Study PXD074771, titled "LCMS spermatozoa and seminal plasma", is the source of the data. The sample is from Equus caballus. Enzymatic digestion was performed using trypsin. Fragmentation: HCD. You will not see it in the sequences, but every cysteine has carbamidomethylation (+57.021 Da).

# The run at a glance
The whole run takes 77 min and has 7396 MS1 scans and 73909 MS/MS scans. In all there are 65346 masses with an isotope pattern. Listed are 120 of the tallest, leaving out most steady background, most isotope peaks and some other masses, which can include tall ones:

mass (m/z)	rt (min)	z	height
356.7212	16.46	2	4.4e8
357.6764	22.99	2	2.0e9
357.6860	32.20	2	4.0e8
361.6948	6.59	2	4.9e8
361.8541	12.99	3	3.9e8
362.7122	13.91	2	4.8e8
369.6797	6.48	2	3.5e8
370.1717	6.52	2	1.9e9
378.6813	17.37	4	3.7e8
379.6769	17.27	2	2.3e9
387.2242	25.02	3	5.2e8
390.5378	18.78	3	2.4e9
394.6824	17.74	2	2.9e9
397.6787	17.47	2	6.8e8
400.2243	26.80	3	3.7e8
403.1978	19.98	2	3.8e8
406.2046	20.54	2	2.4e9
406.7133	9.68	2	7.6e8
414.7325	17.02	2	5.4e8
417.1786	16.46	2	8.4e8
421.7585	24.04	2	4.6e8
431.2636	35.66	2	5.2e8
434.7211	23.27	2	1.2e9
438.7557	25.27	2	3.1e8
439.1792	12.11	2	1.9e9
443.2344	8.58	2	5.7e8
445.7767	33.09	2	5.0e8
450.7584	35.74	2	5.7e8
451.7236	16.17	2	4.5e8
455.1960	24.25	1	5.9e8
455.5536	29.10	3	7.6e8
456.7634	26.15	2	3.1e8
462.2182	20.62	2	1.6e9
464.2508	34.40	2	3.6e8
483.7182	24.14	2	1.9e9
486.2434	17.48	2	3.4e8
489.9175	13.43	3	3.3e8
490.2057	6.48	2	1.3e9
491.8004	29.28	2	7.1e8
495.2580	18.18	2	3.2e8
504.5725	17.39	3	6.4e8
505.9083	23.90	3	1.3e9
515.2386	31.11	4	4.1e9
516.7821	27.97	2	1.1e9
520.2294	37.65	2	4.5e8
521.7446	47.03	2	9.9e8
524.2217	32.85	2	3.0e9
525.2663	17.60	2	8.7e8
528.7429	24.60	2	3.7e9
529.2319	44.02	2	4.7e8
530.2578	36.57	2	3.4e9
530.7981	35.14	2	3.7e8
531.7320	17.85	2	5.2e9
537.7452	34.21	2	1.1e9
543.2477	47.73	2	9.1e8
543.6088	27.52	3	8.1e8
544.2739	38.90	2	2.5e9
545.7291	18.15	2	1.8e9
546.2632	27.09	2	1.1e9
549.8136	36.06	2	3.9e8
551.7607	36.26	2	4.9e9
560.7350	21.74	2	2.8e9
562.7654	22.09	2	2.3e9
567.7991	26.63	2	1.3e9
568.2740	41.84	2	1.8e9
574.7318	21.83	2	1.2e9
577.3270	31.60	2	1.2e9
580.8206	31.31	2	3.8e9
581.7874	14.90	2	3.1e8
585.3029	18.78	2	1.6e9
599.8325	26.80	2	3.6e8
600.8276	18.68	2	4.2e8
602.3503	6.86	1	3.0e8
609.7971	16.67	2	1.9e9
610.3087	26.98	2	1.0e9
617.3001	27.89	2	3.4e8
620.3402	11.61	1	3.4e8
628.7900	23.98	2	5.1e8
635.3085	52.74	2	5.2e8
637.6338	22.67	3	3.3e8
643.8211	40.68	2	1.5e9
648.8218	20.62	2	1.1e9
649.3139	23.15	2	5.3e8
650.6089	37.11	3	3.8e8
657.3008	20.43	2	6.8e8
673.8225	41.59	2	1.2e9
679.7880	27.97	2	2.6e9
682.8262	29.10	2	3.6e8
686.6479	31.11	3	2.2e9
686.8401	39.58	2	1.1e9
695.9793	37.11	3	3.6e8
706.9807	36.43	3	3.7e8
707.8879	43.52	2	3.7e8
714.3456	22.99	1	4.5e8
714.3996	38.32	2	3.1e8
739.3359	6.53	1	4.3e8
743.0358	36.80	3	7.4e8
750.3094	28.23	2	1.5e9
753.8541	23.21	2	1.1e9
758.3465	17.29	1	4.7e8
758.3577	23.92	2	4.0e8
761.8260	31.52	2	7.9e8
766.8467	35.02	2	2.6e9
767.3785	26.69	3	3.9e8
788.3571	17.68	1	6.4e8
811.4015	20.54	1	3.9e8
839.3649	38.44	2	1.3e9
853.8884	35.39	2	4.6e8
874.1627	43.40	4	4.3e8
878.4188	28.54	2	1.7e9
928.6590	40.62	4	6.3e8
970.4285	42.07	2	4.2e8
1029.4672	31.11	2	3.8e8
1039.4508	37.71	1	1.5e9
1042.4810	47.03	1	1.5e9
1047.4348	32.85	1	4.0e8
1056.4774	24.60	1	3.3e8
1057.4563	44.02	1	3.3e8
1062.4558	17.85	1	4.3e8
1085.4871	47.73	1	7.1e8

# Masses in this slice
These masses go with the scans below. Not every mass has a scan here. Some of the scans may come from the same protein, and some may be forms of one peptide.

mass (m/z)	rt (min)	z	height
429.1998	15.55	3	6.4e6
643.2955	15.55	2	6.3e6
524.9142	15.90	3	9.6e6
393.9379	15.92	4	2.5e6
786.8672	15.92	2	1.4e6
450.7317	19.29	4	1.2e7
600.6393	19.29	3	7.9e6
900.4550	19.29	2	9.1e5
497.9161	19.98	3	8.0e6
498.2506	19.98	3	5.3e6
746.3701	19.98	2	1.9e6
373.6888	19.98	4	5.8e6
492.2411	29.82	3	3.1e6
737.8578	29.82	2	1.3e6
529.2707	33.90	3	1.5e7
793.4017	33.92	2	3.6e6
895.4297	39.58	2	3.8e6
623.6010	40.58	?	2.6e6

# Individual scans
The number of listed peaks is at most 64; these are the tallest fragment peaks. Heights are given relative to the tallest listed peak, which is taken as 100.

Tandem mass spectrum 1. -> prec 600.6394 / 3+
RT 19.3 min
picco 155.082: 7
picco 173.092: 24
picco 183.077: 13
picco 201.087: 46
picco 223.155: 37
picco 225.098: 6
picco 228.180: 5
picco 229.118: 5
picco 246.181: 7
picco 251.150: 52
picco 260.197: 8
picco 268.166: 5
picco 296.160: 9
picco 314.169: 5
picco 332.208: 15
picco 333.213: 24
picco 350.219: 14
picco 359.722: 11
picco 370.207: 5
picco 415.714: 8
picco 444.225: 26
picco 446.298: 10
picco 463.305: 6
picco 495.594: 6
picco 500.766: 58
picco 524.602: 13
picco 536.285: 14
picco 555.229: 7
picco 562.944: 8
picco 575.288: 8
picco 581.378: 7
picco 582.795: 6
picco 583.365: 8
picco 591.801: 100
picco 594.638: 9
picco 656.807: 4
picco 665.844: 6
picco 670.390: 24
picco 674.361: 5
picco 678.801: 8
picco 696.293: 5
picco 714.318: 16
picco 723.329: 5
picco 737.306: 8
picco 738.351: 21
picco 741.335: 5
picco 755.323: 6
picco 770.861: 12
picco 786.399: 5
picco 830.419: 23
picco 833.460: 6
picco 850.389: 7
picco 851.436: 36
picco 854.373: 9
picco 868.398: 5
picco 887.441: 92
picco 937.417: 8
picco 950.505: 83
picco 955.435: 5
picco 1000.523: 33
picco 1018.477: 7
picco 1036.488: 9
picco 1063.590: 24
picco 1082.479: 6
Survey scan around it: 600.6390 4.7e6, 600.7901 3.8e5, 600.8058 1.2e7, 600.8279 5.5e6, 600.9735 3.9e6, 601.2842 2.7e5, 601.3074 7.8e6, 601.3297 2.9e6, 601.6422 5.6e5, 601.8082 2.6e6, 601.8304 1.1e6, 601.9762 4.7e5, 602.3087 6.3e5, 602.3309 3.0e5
Best candidate: LDSHQDTGIDHHALLK
Probability: 90%
From: Nucleobindin 2 (NUCB2, A0A9L0TMZ6)
Ions assigned:
mz,ion
229.118,b(2)
260.197,y(2)
359.722,y(6)^2
495.594,y(13)^3
524.602,y(14)^3
562.944,y(15)^3
581.378,y(5)
594.638,precursor-H2O^3
665.844,y(12)-NH3^2
674.361,y(12)^2
678.801,b(12)^2
696.293,b(6)
714.318,b(13)^2
770.861,b(14)^2
786.399,y(14)^2
833.460,y(7)
854.373,b(8)
1082.479,b(10)
Probably co-isolated: EALGCSHLSVK/2 at m/z 600.81, with b(2) 201.087, y(2) 246.181, b(3) 314.169, y(3) 333.213, y(4) 446.298, y(6) 670.390, y(7) 830.419, b(8) 868.398, y(8) 887.441, b(9) 955.435, y(9) 1000.523

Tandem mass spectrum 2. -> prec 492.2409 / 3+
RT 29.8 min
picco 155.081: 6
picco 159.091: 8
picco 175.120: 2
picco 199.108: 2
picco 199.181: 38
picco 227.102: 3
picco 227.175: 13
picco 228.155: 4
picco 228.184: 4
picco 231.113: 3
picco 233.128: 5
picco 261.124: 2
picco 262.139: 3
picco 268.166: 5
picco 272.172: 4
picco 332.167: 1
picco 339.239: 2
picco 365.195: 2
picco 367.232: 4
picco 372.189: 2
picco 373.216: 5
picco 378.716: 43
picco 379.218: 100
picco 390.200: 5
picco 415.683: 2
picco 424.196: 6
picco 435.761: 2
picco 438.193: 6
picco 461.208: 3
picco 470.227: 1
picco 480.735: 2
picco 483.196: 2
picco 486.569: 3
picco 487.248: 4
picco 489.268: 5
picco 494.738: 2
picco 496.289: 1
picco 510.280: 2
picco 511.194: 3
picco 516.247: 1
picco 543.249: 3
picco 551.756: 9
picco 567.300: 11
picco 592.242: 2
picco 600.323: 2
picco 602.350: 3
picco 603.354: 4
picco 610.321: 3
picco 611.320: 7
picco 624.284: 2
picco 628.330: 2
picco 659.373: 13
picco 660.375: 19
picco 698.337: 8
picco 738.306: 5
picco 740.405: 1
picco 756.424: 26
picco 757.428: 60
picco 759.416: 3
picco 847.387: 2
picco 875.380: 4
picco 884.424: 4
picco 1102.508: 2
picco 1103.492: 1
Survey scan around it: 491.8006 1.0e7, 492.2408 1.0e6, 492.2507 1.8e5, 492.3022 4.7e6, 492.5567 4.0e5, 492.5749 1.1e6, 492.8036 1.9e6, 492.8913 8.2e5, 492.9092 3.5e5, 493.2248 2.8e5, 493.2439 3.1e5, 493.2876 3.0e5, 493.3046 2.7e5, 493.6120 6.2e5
Best candidate: (pyro)-QFDHLNHLNPEK
Probability: 90%
From: Nucleobindin 2 (NUCB2, A0A9L0TMZ6)
Ions assigned:
mz,ion
231.113,a(2)
438.193,b(7)^2
470.227,y(4)-NH3
483.196,a(4)
486.569,precursor-NH3^3
487.248,y(4)
494.738,b(8)^2
511.194,b(4)
543.249,b(9)-NH3^2
551.756,b(9)^2
624.284,b(5)
847.387,a(7)
875.380,b(7)
1102.508,b(9)
Probably co-isolated: ILPGLVQDK/2 at m/z 491.80, with b(2) 227.175, y(2) 262.139, y(3) 390.200, y(4) 489.268, y(5) 602.350, y(6) 659.373, y(7) 756.424

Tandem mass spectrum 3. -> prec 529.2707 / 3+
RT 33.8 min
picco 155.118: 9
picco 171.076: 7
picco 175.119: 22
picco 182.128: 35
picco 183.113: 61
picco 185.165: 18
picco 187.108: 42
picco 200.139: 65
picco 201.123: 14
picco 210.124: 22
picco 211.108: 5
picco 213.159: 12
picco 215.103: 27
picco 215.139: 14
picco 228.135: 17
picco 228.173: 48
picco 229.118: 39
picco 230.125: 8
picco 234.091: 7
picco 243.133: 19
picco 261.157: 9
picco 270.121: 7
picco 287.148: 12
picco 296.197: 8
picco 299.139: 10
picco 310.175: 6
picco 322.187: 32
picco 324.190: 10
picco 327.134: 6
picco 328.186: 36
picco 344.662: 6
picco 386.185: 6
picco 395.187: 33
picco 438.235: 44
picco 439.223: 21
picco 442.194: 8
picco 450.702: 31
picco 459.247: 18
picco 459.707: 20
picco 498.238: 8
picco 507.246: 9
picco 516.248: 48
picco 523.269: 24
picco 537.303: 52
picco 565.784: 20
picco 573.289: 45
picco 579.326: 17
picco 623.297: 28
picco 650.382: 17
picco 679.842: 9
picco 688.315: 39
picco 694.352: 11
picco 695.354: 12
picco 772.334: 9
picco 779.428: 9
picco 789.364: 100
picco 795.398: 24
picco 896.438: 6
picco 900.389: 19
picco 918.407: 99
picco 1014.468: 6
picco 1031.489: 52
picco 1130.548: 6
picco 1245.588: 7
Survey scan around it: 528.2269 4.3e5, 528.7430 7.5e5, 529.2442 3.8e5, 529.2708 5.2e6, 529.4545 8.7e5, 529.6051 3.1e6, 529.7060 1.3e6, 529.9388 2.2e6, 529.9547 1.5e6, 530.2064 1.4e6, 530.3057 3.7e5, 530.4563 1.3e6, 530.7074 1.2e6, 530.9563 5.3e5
Best candidate: QVIDVLETDNHFR
Probability: 99%
From: Nucleobindin 2 (NUCB2, A0A9L0TMZ6)
Ions assigned:
mz,ion
175.119,y(1)
185.165,VI-CO internal
187.108,DV-CO internal
200.139,a(2)
201.123,ID-CO internal
210.124,b(2)-H2O
211.108,b(2)-NH3
213.159,VI internal
215.103,DV internal
215.139,LE-CO internal
228.135,b(2)
229.118,ID internal
230.125,y(3)^2
243.133,LE internal
287.148,y(4)^2
322.187,y(2)
324.190,b(3)-NH3
328.186,VID internal
344.662,y(5)^2
386.185,y(6)-H2O^2
395.187,y(6)^2
438.235,b(4)-H2O
439.223,b(4)-NH3
450.702,y(7)-H2O^2
459.247,y(3)
459.707,y(7)^2
507.246,y(8)-H2O^2
516.248,y(8)^2
523.269,precursor-H2O^3
537.303,b(5)-H2O
565.784,y(9)^2
573.289,y(4)
623.297,y(10)^2
650.382,b(6)-H2O
679.842,y(11)^2
688.315,y(5)
772.334,y(6)-NH3
779.428,b(7)-H2O
789.364,y(6)
900.389,y(7)-H2O
918.407,y(7)
1014.468,y(8)-NH3
1031.489,y(8)
1130.548,y(9)
1245.588,y(10)

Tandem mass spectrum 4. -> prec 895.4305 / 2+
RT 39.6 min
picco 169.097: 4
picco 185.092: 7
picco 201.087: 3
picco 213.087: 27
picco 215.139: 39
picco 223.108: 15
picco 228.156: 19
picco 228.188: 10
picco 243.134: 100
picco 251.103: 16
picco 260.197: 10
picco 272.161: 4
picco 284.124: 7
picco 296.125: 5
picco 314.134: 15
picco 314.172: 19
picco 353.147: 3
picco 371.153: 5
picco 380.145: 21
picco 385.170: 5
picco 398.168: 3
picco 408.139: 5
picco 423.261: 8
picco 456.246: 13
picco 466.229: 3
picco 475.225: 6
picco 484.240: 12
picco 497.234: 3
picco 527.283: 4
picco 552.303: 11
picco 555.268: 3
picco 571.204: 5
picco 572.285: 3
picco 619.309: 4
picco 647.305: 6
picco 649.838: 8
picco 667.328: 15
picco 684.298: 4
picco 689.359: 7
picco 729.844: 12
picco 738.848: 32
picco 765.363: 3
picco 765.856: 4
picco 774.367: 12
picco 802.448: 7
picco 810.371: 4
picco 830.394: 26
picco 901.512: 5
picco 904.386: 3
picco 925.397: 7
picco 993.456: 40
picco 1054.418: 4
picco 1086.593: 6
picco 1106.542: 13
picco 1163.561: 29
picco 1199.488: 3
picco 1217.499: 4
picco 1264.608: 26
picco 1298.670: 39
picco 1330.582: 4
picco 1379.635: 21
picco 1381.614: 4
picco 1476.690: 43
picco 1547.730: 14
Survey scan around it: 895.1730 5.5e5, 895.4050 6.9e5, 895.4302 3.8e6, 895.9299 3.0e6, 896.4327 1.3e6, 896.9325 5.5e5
Best candidate: IEAPDTGLYYDEYLK
Probability: 99%
From: Nucleobindin 2 (NUCB2, A0A9L0TMZ6)
Ions assigned:
mz,ion
169.097,AP internal
185.092,PD-CO internal
201.087,EA internal
213.087,PD internal
215.139,a(2)
243.134,b(2)
260.197,y(2)
272.161,TGL internal
284.124,APD internal
296.125,PDT-H2O internal
314.134,PDT internal
314.172,b(3)
371.153,PDTG internal
385.170,APDT internal
408.139,YDE internal
423.261,y(3)
484.240,PDTGL internal
497.234,y(7)^2
552.303,y(4)
571.204,YYDE internal
647.305,PDTGLY internal
667.328,y(5)
729.844,y(12)-H2O^2
738.848,y(12)^2
765.363,y(13)-H2O^2
765.856,y(13)-NH3^2
774.367,y(13)^2
830.394,y(6)
993.456,y(7)
1106.542,y(8)
1163.561,y(9)
1264.608,y(10)
1379.635,y(11)
1476.690,y(12)
1547.730,y(13)

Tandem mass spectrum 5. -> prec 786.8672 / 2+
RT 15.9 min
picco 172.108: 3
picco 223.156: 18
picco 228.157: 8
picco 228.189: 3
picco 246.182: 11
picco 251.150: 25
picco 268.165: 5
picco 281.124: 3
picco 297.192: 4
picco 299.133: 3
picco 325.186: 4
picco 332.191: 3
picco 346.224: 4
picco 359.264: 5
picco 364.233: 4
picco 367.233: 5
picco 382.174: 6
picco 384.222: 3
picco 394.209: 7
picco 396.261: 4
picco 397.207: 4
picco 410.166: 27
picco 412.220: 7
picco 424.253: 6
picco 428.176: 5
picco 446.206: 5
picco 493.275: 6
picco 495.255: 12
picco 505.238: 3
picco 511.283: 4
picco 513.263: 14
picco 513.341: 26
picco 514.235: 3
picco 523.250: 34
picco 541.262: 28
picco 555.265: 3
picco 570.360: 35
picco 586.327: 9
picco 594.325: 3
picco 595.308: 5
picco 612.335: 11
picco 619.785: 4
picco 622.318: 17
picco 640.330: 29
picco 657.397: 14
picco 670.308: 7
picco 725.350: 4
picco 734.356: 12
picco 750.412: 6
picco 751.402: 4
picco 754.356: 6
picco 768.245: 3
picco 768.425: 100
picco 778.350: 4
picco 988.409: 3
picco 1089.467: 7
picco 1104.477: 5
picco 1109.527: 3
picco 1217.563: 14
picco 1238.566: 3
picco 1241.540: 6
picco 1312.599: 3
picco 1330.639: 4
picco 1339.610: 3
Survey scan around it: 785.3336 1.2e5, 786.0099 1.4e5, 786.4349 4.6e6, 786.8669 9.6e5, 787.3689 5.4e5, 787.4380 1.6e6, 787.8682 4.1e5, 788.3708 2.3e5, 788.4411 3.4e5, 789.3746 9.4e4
Best candidate: MREHVMNEVDANK
Probability: 90%
From: Nucleobindin 2 (NUCB2, A0A9L0TMZ6)
Ions assigned:
mz,ion
332.191,y(3)
514.235,b(8)^2
778.350,precursor-NH3^2
1241.540,b(10)
1312.599,b(11)

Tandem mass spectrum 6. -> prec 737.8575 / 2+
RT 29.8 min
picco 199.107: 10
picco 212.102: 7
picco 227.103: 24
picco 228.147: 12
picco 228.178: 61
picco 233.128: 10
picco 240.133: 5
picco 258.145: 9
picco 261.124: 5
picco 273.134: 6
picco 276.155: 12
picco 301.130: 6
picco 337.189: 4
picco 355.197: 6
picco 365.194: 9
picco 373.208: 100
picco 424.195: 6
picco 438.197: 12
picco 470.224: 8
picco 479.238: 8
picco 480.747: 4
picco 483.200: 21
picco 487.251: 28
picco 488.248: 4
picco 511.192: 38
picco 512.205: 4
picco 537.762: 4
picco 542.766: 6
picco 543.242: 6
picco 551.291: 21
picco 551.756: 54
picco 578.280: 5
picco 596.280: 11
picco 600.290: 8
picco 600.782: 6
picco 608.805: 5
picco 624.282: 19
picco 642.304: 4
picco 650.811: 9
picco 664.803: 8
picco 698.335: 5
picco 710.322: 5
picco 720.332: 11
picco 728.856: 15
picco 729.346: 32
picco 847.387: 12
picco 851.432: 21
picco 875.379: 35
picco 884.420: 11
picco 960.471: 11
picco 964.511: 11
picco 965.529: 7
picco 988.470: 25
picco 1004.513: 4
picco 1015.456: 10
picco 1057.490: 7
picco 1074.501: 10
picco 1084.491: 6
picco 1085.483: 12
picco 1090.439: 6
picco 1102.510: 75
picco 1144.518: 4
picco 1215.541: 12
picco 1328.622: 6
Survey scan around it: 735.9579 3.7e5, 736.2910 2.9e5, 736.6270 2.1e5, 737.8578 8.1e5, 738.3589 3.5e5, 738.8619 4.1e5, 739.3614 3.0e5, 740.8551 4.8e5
The same neutral mass as scan 2, in a different charge state and at about the same time. The peaks in common include that scan's b(4), b(5), b(7), b(7)^2, b(9), b(9)^2 and y(4).
Best candidate: (pyro)-QFDHLNHLNPEK
Probability: 99%
From: Nucleobindin 2 (NUCB2, A0A9L0TMZ6)
Ions assigned:
mz,ion
199.107,PE-CO internal
212.102,NP internal
227.103,PE internal
258.145,y(2)-H2O
276.155,y(2)
355.197,y(3)-H2O
365.194,HLN internal
373.208,y(3)
438.197,b(7)^2
470.224,y(4)-NH3
479.238,NHLN internal
483.200,a(4)
487.251,y(4)
511.192,b(4)
543.242,b(9)-NH3^2
551.291,y(9)^2
551.756,b(9)^2
596.280,a(5)
600.290,b(10)^2
608.805,y(10)^2
624.282,b(5)
664.803,b(11)^2
728.856,precursor-H2O^2
729.346,precursor-NH3^2
847.387,a(7)
851.432,y(7)
875.379,b(7)
960.471,a(8)
964.511,y(8)
988.470,b(8)
1084.491,b(9)-H2O
1085.483,b(9)-NH3
1102.510,b(9)
1328.622,b(11)

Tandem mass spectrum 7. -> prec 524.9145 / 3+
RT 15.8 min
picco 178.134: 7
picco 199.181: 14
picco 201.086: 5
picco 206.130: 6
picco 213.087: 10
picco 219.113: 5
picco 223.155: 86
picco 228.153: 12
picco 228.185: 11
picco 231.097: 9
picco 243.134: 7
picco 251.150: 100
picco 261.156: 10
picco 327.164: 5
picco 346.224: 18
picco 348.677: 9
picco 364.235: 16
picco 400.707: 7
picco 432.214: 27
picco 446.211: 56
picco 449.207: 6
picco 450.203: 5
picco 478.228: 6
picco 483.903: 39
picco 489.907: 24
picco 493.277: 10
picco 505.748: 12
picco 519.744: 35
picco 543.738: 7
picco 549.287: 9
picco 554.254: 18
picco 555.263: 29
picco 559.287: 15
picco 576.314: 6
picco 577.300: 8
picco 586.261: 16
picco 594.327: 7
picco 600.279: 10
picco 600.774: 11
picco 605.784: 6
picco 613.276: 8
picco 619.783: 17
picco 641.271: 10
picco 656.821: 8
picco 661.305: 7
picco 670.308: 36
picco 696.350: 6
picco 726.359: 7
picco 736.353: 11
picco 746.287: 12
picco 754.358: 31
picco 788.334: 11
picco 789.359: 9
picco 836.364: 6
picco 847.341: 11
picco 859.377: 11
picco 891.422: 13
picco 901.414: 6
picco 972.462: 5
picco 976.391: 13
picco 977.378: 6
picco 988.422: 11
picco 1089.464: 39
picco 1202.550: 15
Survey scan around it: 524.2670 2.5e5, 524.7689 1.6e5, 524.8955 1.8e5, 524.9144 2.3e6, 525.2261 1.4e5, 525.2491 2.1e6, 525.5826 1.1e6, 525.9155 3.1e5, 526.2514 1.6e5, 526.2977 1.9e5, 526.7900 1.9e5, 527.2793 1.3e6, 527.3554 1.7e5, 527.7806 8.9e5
Best candidate: MREHVMNEVDANK
Probability: 90%
From: Nucleobindin 2 (NUCB2, A0A9L0TMZ6)
Ions assigned:
mz,ion
261.156,y(2)
327.164,b(5)^2
554.254,b(4)
789.359,y(7)

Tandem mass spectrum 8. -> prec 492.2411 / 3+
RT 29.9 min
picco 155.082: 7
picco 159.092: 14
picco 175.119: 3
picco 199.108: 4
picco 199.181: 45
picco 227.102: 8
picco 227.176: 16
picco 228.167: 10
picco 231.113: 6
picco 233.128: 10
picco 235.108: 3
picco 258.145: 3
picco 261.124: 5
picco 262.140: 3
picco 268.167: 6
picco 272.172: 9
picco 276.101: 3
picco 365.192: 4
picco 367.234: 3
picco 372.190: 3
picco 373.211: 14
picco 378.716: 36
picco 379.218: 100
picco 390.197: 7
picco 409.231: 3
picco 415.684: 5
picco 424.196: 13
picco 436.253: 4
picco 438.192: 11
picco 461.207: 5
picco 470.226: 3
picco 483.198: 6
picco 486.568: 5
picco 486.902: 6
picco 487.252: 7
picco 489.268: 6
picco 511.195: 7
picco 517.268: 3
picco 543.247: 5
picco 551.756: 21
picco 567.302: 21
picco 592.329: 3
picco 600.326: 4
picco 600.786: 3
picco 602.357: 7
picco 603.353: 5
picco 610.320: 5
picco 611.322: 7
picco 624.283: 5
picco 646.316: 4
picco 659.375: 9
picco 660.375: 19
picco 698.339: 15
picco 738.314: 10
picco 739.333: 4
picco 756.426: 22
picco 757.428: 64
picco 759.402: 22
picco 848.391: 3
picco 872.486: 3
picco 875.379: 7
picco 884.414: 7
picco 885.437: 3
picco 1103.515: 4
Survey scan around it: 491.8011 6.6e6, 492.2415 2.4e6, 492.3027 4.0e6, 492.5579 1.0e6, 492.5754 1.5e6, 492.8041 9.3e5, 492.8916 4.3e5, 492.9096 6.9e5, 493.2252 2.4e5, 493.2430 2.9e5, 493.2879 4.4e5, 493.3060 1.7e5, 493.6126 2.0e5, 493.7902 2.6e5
The same precursor as scan 2 and at about the same time. Shared peaks include scan 2's b(4), b(5), b(7), b(7)^2, b(9)^2 and y(4).
Best candidate: (pyro)-QFDHLNHLNPEK
Probability: 99%
From: Nucleobindin 2 (NUCB2, A0A9L0TMZ6)
Ions assigned:
mz,ion
231.113,a(2)
258.145,y(2)-H2O
373.211,y(3)
438.192,b(7)^2
470.226,y(4)-NH3
483.198,a(4)
486.568,precursor-NH3^3
486.902,precursor-NH3^3 iso1
487.252,y(4)
511.195,b(4)
543.247,b(9)-NH3^2
551.756,b(9)^2
600.326,y(5)
624.283,b(5)
738.314,b(6)
875.379,b(7)
Probably co-isolated: ILPGLVQDK/2 at m/z 491.80, with b(2) 227.176, y(2) 262.140, y(3) 390.197, y(4) 489.268, y(6) 659.375, y(7) 756.426

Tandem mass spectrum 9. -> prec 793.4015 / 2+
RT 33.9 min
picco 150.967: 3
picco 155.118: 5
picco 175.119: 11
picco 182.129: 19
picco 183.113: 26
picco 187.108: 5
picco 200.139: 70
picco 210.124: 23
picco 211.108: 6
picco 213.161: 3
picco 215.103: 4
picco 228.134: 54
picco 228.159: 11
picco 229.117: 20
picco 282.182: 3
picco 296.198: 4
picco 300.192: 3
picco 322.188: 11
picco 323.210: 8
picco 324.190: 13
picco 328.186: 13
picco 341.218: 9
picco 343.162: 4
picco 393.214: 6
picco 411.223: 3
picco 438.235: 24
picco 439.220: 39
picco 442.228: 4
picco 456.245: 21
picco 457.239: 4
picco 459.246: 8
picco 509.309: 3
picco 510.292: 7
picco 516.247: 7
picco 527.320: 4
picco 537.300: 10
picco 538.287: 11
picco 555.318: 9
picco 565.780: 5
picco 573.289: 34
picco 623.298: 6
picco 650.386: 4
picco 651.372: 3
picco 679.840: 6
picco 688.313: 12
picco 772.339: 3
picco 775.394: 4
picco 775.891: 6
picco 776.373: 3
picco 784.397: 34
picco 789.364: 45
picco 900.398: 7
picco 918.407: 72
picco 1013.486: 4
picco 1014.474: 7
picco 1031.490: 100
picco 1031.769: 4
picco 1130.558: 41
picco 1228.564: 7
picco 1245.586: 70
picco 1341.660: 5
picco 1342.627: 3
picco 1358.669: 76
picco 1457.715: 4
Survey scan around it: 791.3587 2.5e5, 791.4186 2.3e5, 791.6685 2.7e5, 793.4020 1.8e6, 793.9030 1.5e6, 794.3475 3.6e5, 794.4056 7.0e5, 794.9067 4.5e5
The same neutral mass as scan 3, at another charge and at about the same time. Recurring here: that scan's y(7), y(8), y(8)^2, y(9), y(9)^2, y(10), y(10)^2 and y(11)^2.
Best candidate: QVIDVLETDNHFR
Probability: 99%
From: Nucleobindin 2 (NUCB2, A0A9L0TMZ6)
Ions assigned:
mz,ion
175.119,y(1)
187.108,DV-CO internal
200.139,a(2)
210.124,b(2)-H2O
211.108,b(2)-NH3
213.161,VI internal
215.103,DV internal
228.134,b(2)
229.117,ID internal
322.188,y(2)
323.210,b(3)-H2O
324.190,b(3)-NH3
328.186,VID internal
341.218,b(3)
438.235,b(4)-H2O
439.220,b(4)-NH3
456.245,b(4)
459.246,y(3)
516.247,y(8)^2
527.320,a(5)
537.300,b(5)-H2O
538.287,b(5)-NH3
555.318,b(5)
565.780,y(9)^2
573.289,y(4)
623.298,y(10)^2
650.386,b(6)-H2O
651.372,b(6)-NH3
679.840,y(11)^2
688.313,y(5)
772.339,y(6)-NH3
784.397,precursor-H2O^2
789.364,y(6)
900.398,y(7)-H2O
918.407,y(7)
1013.486,y(8)-H2O
1031.490,y(8)
1130.558,y(9)
1228.564,y(10)-NH3
1245.586,y(10)
1358.669,y(11)

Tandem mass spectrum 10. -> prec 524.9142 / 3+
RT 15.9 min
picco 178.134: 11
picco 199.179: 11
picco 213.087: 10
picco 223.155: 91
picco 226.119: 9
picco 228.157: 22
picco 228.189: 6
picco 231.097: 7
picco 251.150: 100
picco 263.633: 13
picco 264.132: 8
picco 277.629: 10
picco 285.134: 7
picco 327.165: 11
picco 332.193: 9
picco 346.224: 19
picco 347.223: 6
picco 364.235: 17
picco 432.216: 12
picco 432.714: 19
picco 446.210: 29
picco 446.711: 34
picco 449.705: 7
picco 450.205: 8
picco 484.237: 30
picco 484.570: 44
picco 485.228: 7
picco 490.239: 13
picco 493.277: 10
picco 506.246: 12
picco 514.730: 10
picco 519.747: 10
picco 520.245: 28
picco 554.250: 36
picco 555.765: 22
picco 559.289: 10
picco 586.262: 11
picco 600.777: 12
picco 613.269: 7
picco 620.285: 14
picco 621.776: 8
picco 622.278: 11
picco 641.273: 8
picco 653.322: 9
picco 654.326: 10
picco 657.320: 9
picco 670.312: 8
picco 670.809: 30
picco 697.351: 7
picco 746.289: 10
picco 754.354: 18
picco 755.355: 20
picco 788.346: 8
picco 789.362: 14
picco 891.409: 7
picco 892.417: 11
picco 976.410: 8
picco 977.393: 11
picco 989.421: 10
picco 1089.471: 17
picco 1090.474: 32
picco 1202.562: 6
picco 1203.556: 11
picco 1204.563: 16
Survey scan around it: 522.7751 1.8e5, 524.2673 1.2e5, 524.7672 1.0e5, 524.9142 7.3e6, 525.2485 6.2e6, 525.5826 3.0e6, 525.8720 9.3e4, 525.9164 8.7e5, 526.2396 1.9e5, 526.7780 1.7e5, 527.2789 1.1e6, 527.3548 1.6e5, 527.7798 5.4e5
Best candidate: MREHVMNEVDANK
Probability: 90%
From: Nucleobindin 2 (NUCB2, A0A9L0TMZ6)
Ions assigned:
mz,ion
277.629,b(4)^2
327.165,b(5)^2
332.193,y(3)
449.705,b(7)^2
554.250,b(4)
653.322,b(5)
657.320,y(6)-H2O

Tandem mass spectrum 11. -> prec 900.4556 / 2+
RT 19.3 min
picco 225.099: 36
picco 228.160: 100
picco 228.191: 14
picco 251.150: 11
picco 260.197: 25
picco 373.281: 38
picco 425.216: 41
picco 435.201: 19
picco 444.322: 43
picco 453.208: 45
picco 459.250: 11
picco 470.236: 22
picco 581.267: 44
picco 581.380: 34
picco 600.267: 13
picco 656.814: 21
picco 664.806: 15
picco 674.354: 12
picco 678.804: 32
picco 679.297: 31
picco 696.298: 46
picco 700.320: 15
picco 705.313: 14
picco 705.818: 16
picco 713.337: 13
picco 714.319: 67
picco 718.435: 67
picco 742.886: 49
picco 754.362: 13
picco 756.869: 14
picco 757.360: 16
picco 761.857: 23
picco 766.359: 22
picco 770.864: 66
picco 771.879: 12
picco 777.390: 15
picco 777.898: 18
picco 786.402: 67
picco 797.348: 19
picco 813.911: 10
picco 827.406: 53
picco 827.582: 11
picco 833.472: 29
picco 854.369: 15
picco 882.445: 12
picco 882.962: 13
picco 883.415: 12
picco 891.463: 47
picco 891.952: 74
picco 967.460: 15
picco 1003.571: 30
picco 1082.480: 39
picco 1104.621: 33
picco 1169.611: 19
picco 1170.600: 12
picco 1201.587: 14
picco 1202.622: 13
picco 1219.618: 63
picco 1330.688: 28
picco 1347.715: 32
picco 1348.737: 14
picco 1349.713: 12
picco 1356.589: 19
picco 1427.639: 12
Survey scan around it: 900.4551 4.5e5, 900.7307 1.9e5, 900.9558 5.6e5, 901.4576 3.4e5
Same neutral mass as scan 1, at another charge and at about the same time. Shared peaks include scan 1's b(12)^2, b(13)^2, b(14)^2, y(2), y(5), y(7), y(12)^2 and y(14)^2.
Best candidate: LDSHQDTGIDHHALLK
Probability: 99%
From: Nucleobindin 2 (NUCB2, A0A9L0TMZ6)
Ions assigned:
mz,ion
225.099,SH internal
260.197,y(2)
373.281,y(3)
425.216,a(4)
435.201,b(4)-H2O
444.322,y(4)
453.208,b(4)
459.250,HHAL internal
581.267,b(5)
581.380,y(5)
674.354,y(12)^2
678.804,b(12)^2
696.298,b(6)
705.313,b(13)-H2O^2
705.818,b(13)-NH3^2
714.319,b(13)^2
718.435,y(6)
742.886,y(13)^2
761.857,b(14)-H2O^2
770.864,b(14)^2
777.390,y(14)-H2O^2
777.898,y(14)-NH3^2
786.402,y(14)^2
797.348,b(7)
827.406,b(15)^2
833.472,y(7)
854.369,b(8)
891.463,precursor-H2O^2
891.952,precursor-NH3^2
967.460,b(9)
1003.571,y(9)
1082.480,b(10)
1104.621,y(10)
1202.622,y(11)-NH3
1330.688,y(12)-NH3
1347.715,y(12)
1356.589,b(12)
1427.639,b(13)

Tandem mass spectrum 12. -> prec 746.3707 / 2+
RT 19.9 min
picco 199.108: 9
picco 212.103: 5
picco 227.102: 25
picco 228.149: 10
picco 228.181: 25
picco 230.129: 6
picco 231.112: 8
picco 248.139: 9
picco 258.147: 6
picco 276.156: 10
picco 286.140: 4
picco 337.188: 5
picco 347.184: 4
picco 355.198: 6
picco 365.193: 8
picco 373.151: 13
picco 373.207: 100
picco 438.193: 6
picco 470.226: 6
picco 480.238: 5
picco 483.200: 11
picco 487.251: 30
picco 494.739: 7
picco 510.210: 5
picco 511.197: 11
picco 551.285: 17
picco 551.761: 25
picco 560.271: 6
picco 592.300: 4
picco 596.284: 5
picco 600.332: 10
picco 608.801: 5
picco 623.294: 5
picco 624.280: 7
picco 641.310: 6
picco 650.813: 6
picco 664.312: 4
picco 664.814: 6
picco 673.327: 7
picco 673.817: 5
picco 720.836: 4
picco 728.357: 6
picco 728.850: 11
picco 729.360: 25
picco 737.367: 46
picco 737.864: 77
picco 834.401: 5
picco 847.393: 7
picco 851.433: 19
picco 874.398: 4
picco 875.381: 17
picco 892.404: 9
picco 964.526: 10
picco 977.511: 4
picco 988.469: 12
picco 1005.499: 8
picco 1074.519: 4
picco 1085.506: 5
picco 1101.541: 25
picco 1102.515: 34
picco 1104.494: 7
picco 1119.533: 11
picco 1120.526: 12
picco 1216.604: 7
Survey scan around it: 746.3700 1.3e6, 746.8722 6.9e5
Compared with scan 8, the neutral mass is about 17.03 Da heavier. Shared peaks include that scan's y(3), y(4) and y(5). Shifted by that mass, divided by the ion's charge: scan 8's b(5) to 641.310, b(7) to 892.404, b(9)^2 to 560.271.
Best candidate: QFDHLNHLNPEK
Probability: 99%
From: Nucleobindin 2 (NUCB2, A0A9L0TMZ6)
Ions assigned:
mz,ion
199.108,PE-CO internal
212.103,NP internal
227.102,PE internal
248.139,a(2)
258.147,y(2)-H2O
276.156,y(2)
355.198,y(3)-H2O
365.193,HLN internal
373.151,b(3)-H2O
373.207,y(3)
438.193,b(7)-NH3^2
470.226,y(4)-NH3
487.251,y(4)
494.739,b(8)-NH3^2
510.210,b(4)-H2O
511.197,b(4)-NH3
551.285,y(9)^2
551.761,b(9)-NH3^2
560.271,b(9)^2
600.332,y(5)
608.801,b(10)^2
623.294,b(5)-H2O
624.280,b(5)-NH3
641.310,b(5)
664.312,b(11)-H2O^2
664.814,b(11)-NH3^2
673.327,b(11)^2
673.817,y(11)-NH3^2
737.367,precursor-H2O^2
737.864,precursor-NH3^2
834.401,y(7)-NH3
851.433,y(7)
874.398,b(7)-H2O
875.381,b(7)-NH3
892.404,b(7)
964.526,y(8)
988.469,b(8)-NH3
1005.499,b(8)
1101.541,b(9)-H2O
1102.515,b(9)-NH3
1119.533,b(9)
1120.526,b(9) iso1
1216.604,b(10)

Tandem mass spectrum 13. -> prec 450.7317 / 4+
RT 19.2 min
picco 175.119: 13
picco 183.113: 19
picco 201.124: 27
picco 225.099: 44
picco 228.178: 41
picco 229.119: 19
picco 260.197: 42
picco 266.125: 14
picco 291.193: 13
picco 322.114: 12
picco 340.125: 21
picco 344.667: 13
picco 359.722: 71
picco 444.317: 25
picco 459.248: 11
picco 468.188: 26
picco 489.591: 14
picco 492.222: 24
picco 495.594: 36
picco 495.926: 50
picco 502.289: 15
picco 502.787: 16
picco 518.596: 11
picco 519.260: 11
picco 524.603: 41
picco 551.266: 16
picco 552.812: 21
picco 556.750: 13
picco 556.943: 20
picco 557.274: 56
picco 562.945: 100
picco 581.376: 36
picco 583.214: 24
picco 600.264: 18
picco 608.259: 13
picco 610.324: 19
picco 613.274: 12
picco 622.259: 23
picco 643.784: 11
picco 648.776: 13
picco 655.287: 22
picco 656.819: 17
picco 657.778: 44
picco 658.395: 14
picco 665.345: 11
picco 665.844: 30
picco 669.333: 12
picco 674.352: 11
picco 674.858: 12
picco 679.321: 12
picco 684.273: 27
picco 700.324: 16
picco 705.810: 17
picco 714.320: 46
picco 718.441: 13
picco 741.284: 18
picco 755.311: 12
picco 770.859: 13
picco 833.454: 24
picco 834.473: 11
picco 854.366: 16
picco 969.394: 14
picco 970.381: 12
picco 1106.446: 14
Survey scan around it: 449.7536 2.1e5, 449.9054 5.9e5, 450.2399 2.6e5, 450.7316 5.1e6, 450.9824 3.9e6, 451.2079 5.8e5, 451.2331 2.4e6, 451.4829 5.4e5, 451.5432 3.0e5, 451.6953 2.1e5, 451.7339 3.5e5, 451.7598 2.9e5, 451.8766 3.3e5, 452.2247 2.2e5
Same neutral mass as scan 11, at another charge and at about the same time. Recurring here: scan 11's b(13)^2, b(14)^2, y(2), y(4), y(5), y(6), y(7) and y(12)^2.
Best candidate: LDSHQDTGIDHHALLK
Probability: 99%
From: Nucleobindin 2 (NUCB2, A0A9L0TMZ6)
Ions assigned:
mz,ion
201.124,a(2)
225.099,SH internal
229.119,b(2)
260.197,y(2)
266.125,HQ internal
291.193,y(5)^2
322.114,DSH-H2O internal
340.125,DSH internal
359.722,y(6)^2
444.317,y(4)
459.248,HHAL internal
495.594,y(13)^3
495.926,y(13)^3 iso1
502.289,y(9)^2
502.787,y(9)^2 iso1
524.603,y(14)^3
552.812,y(10)^2
562.945,y(15)^3
581.376,y(5)
610.324,y(11)^2
665.345,y(12)-H2O^2
665.844,y(12)-NH3^2
674.352,y(12)^2
674.858,y(12)^2 iso1
705.810,b(13)-NH3^2
714.320,b(13)^2
718.441,y(6)
770.859,b(14)^2
833.454,y(7)
854.366,b(8)

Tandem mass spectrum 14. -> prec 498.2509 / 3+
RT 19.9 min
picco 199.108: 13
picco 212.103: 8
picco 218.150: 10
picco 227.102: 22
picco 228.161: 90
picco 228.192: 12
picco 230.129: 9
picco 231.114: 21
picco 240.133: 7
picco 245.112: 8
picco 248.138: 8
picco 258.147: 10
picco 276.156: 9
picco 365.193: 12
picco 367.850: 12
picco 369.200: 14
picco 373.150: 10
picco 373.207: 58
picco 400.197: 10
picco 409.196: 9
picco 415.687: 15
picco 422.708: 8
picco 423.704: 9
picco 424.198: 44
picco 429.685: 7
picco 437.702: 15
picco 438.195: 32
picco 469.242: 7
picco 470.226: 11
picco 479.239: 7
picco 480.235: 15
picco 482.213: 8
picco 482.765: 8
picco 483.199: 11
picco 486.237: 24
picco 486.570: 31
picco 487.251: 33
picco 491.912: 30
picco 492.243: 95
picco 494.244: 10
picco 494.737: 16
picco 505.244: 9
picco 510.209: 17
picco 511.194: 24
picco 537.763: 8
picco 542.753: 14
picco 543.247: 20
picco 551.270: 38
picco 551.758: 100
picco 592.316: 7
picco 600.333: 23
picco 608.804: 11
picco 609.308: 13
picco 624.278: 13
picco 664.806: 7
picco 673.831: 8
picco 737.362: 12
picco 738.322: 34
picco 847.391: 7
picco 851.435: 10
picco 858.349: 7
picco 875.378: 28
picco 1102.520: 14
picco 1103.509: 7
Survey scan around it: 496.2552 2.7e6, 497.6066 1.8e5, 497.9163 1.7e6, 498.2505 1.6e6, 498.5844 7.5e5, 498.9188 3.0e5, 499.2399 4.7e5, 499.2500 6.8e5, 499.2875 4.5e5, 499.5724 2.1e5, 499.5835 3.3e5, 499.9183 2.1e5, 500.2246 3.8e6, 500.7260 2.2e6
Best candidate: QFDHLNHLNPEK with an M+1 precursor
Probability: 99%
From: Nucleobindin 2 (NUCB2, A0A9L0TMZ6)
Ions assigned:
mz,ion
199.108,PE-CO internal
212.103,NP internal
227.102,PE internal
248.138,a(2)
258.147,y(2)-H2O
276.156,y(2)
365.193,HLN internal
369.200,y(6)^2
373.150,b(3)-H2O
373.207,y(3)
437.702,b(7)-H2O^2
438.195,b(7)-NH3^2
469.242,y(4)-H2O
470.226,y(4)-NH3
479.239,NHLN internal
482.765,y(8)^2
487.251,y(4)
491.912,precursor-H2O^3
492.243,precursor-NH3^3
494.244,b(8)-H2O^2
494.737,b(8)-NH3^2
510.209,b(4)-H2O
511.194,b(4)-NH3
551.270,b(9)-H2O^2
551.758,b(9)-NH3^2
600.333,y(5)
608.804,b(10)^2
609.308,b(10)^2 iso1
624.278,b(5)-NH3
664.806,b(11)-NH3^2
673.831,y(11)-NH3^2
738.322,b(6)-NH3
851.435,y(7)
875.378,b(7)-NH3
1102.520,b(9)-NH3

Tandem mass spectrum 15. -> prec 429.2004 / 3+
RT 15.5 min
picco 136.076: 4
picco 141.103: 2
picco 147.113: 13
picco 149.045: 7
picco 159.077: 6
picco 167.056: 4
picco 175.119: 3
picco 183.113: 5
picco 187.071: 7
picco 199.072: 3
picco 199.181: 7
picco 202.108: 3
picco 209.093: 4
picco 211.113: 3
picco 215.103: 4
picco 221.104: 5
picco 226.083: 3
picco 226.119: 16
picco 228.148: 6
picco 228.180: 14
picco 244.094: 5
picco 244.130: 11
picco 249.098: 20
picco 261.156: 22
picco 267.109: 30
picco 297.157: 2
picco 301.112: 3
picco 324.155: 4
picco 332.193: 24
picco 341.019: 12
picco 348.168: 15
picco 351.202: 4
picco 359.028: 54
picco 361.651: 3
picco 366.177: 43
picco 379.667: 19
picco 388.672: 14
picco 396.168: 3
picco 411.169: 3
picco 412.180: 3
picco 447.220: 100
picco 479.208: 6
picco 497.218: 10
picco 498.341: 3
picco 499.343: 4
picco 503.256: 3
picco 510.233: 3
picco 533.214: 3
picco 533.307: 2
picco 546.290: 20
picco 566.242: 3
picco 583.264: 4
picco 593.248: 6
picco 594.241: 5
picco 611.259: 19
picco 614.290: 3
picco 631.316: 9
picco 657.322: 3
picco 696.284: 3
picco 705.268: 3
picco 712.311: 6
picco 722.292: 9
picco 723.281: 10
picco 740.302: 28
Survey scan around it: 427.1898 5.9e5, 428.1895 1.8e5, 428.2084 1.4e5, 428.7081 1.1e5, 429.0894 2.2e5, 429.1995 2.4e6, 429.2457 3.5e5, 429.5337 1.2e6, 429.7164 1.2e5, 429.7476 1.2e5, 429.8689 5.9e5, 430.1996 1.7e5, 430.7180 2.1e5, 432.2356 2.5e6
Against scan 10, the neutral mass is about 287.14 Da lighter. Recurring here: scan 10's y(3). Moved by the same mass: that scan's b(4) to 267.109 (b(2) here), b(5) to 366.177 (b(3) here).
Best candidate: EHVMNEVDANK
Probability: 99%
From: Nucleobindin 2 (NUCB2, A0A9L0TMZ6)
Ions assigned:
mz,ion
147.113,y(1)
159.077,DA-CO internal
187.071,DA internal
215.103,VD internal
226.083,NE-H2O internal
244.094,NE internal
244.130,y(2)-NH3
249.098,b(2)-H2O
261.156,y(2)
267.109,b(2)
301.112,DAN internal
332.193,y(3)
348.168,b(3)-H2O
361.651,b(6)-H2O^2
366.177,b(3)
447.220,y(4)
479.208,b(4)-H2O
497.218,b(4)
546.290,y(5)
583.264,a(5)
593.248,b(5)-H2O
611.259,b(5)
657.322,y(6)-H2O
712.311,a(6)
722.292,b(6)-H2O
723.281,b(6)-NH3
740.302,b(6)

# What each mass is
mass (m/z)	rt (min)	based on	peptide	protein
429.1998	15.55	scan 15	EHVMNEVDANK	NUCB2
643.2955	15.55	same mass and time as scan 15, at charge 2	EHVMNEVDANK	NUCB2
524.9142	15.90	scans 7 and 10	MREHVMNEVDANK	NUCB2
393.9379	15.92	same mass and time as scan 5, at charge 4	MREHVMNEVDANK	NUCB2
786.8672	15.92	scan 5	MREHVMNEVDANK	NUCB2
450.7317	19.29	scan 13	LDSHQDTGIDHHALLK	NUCB2
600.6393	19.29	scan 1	LDSHQDTGIDHHALLK	NUCB2
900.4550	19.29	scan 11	LDSHQDTGIDHHALLK	NUCB2
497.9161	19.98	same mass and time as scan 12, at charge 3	QFDHLNHLNPEK	NUCB2
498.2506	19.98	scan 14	QFDHLNHLNPEK with an M+1 precursor	NUCB2
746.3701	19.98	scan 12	QFDHLNHLNPEK	NUCB2
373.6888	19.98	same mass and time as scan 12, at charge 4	QFDHLNHLNPEK	NUCB2
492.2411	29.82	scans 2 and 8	(pyro)-QFDHLNHLNPEK	NUCB2
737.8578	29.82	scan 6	(pyro)-QFDHLNHLNPEK	NUCB2
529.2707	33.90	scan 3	QVIDVLETDNHFR	NUCB2
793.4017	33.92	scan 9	QVIDVLETDNHFR	NUCB2
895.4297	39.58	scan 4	IEAPDTGLYYDEYLK	NUCB2
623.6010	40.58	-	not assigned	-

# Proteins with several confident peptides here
- Scans 1, 2, 3, 4, 5, 6, 7, 8, 9, 10, 11, 12, 13, 14 and 15: 6 peptides of Nucleobindin 2 (NUCB2, A0A9L0TMZ6). These scans cover residues 45-72, 122-149 and 297-309 of its 509 residues.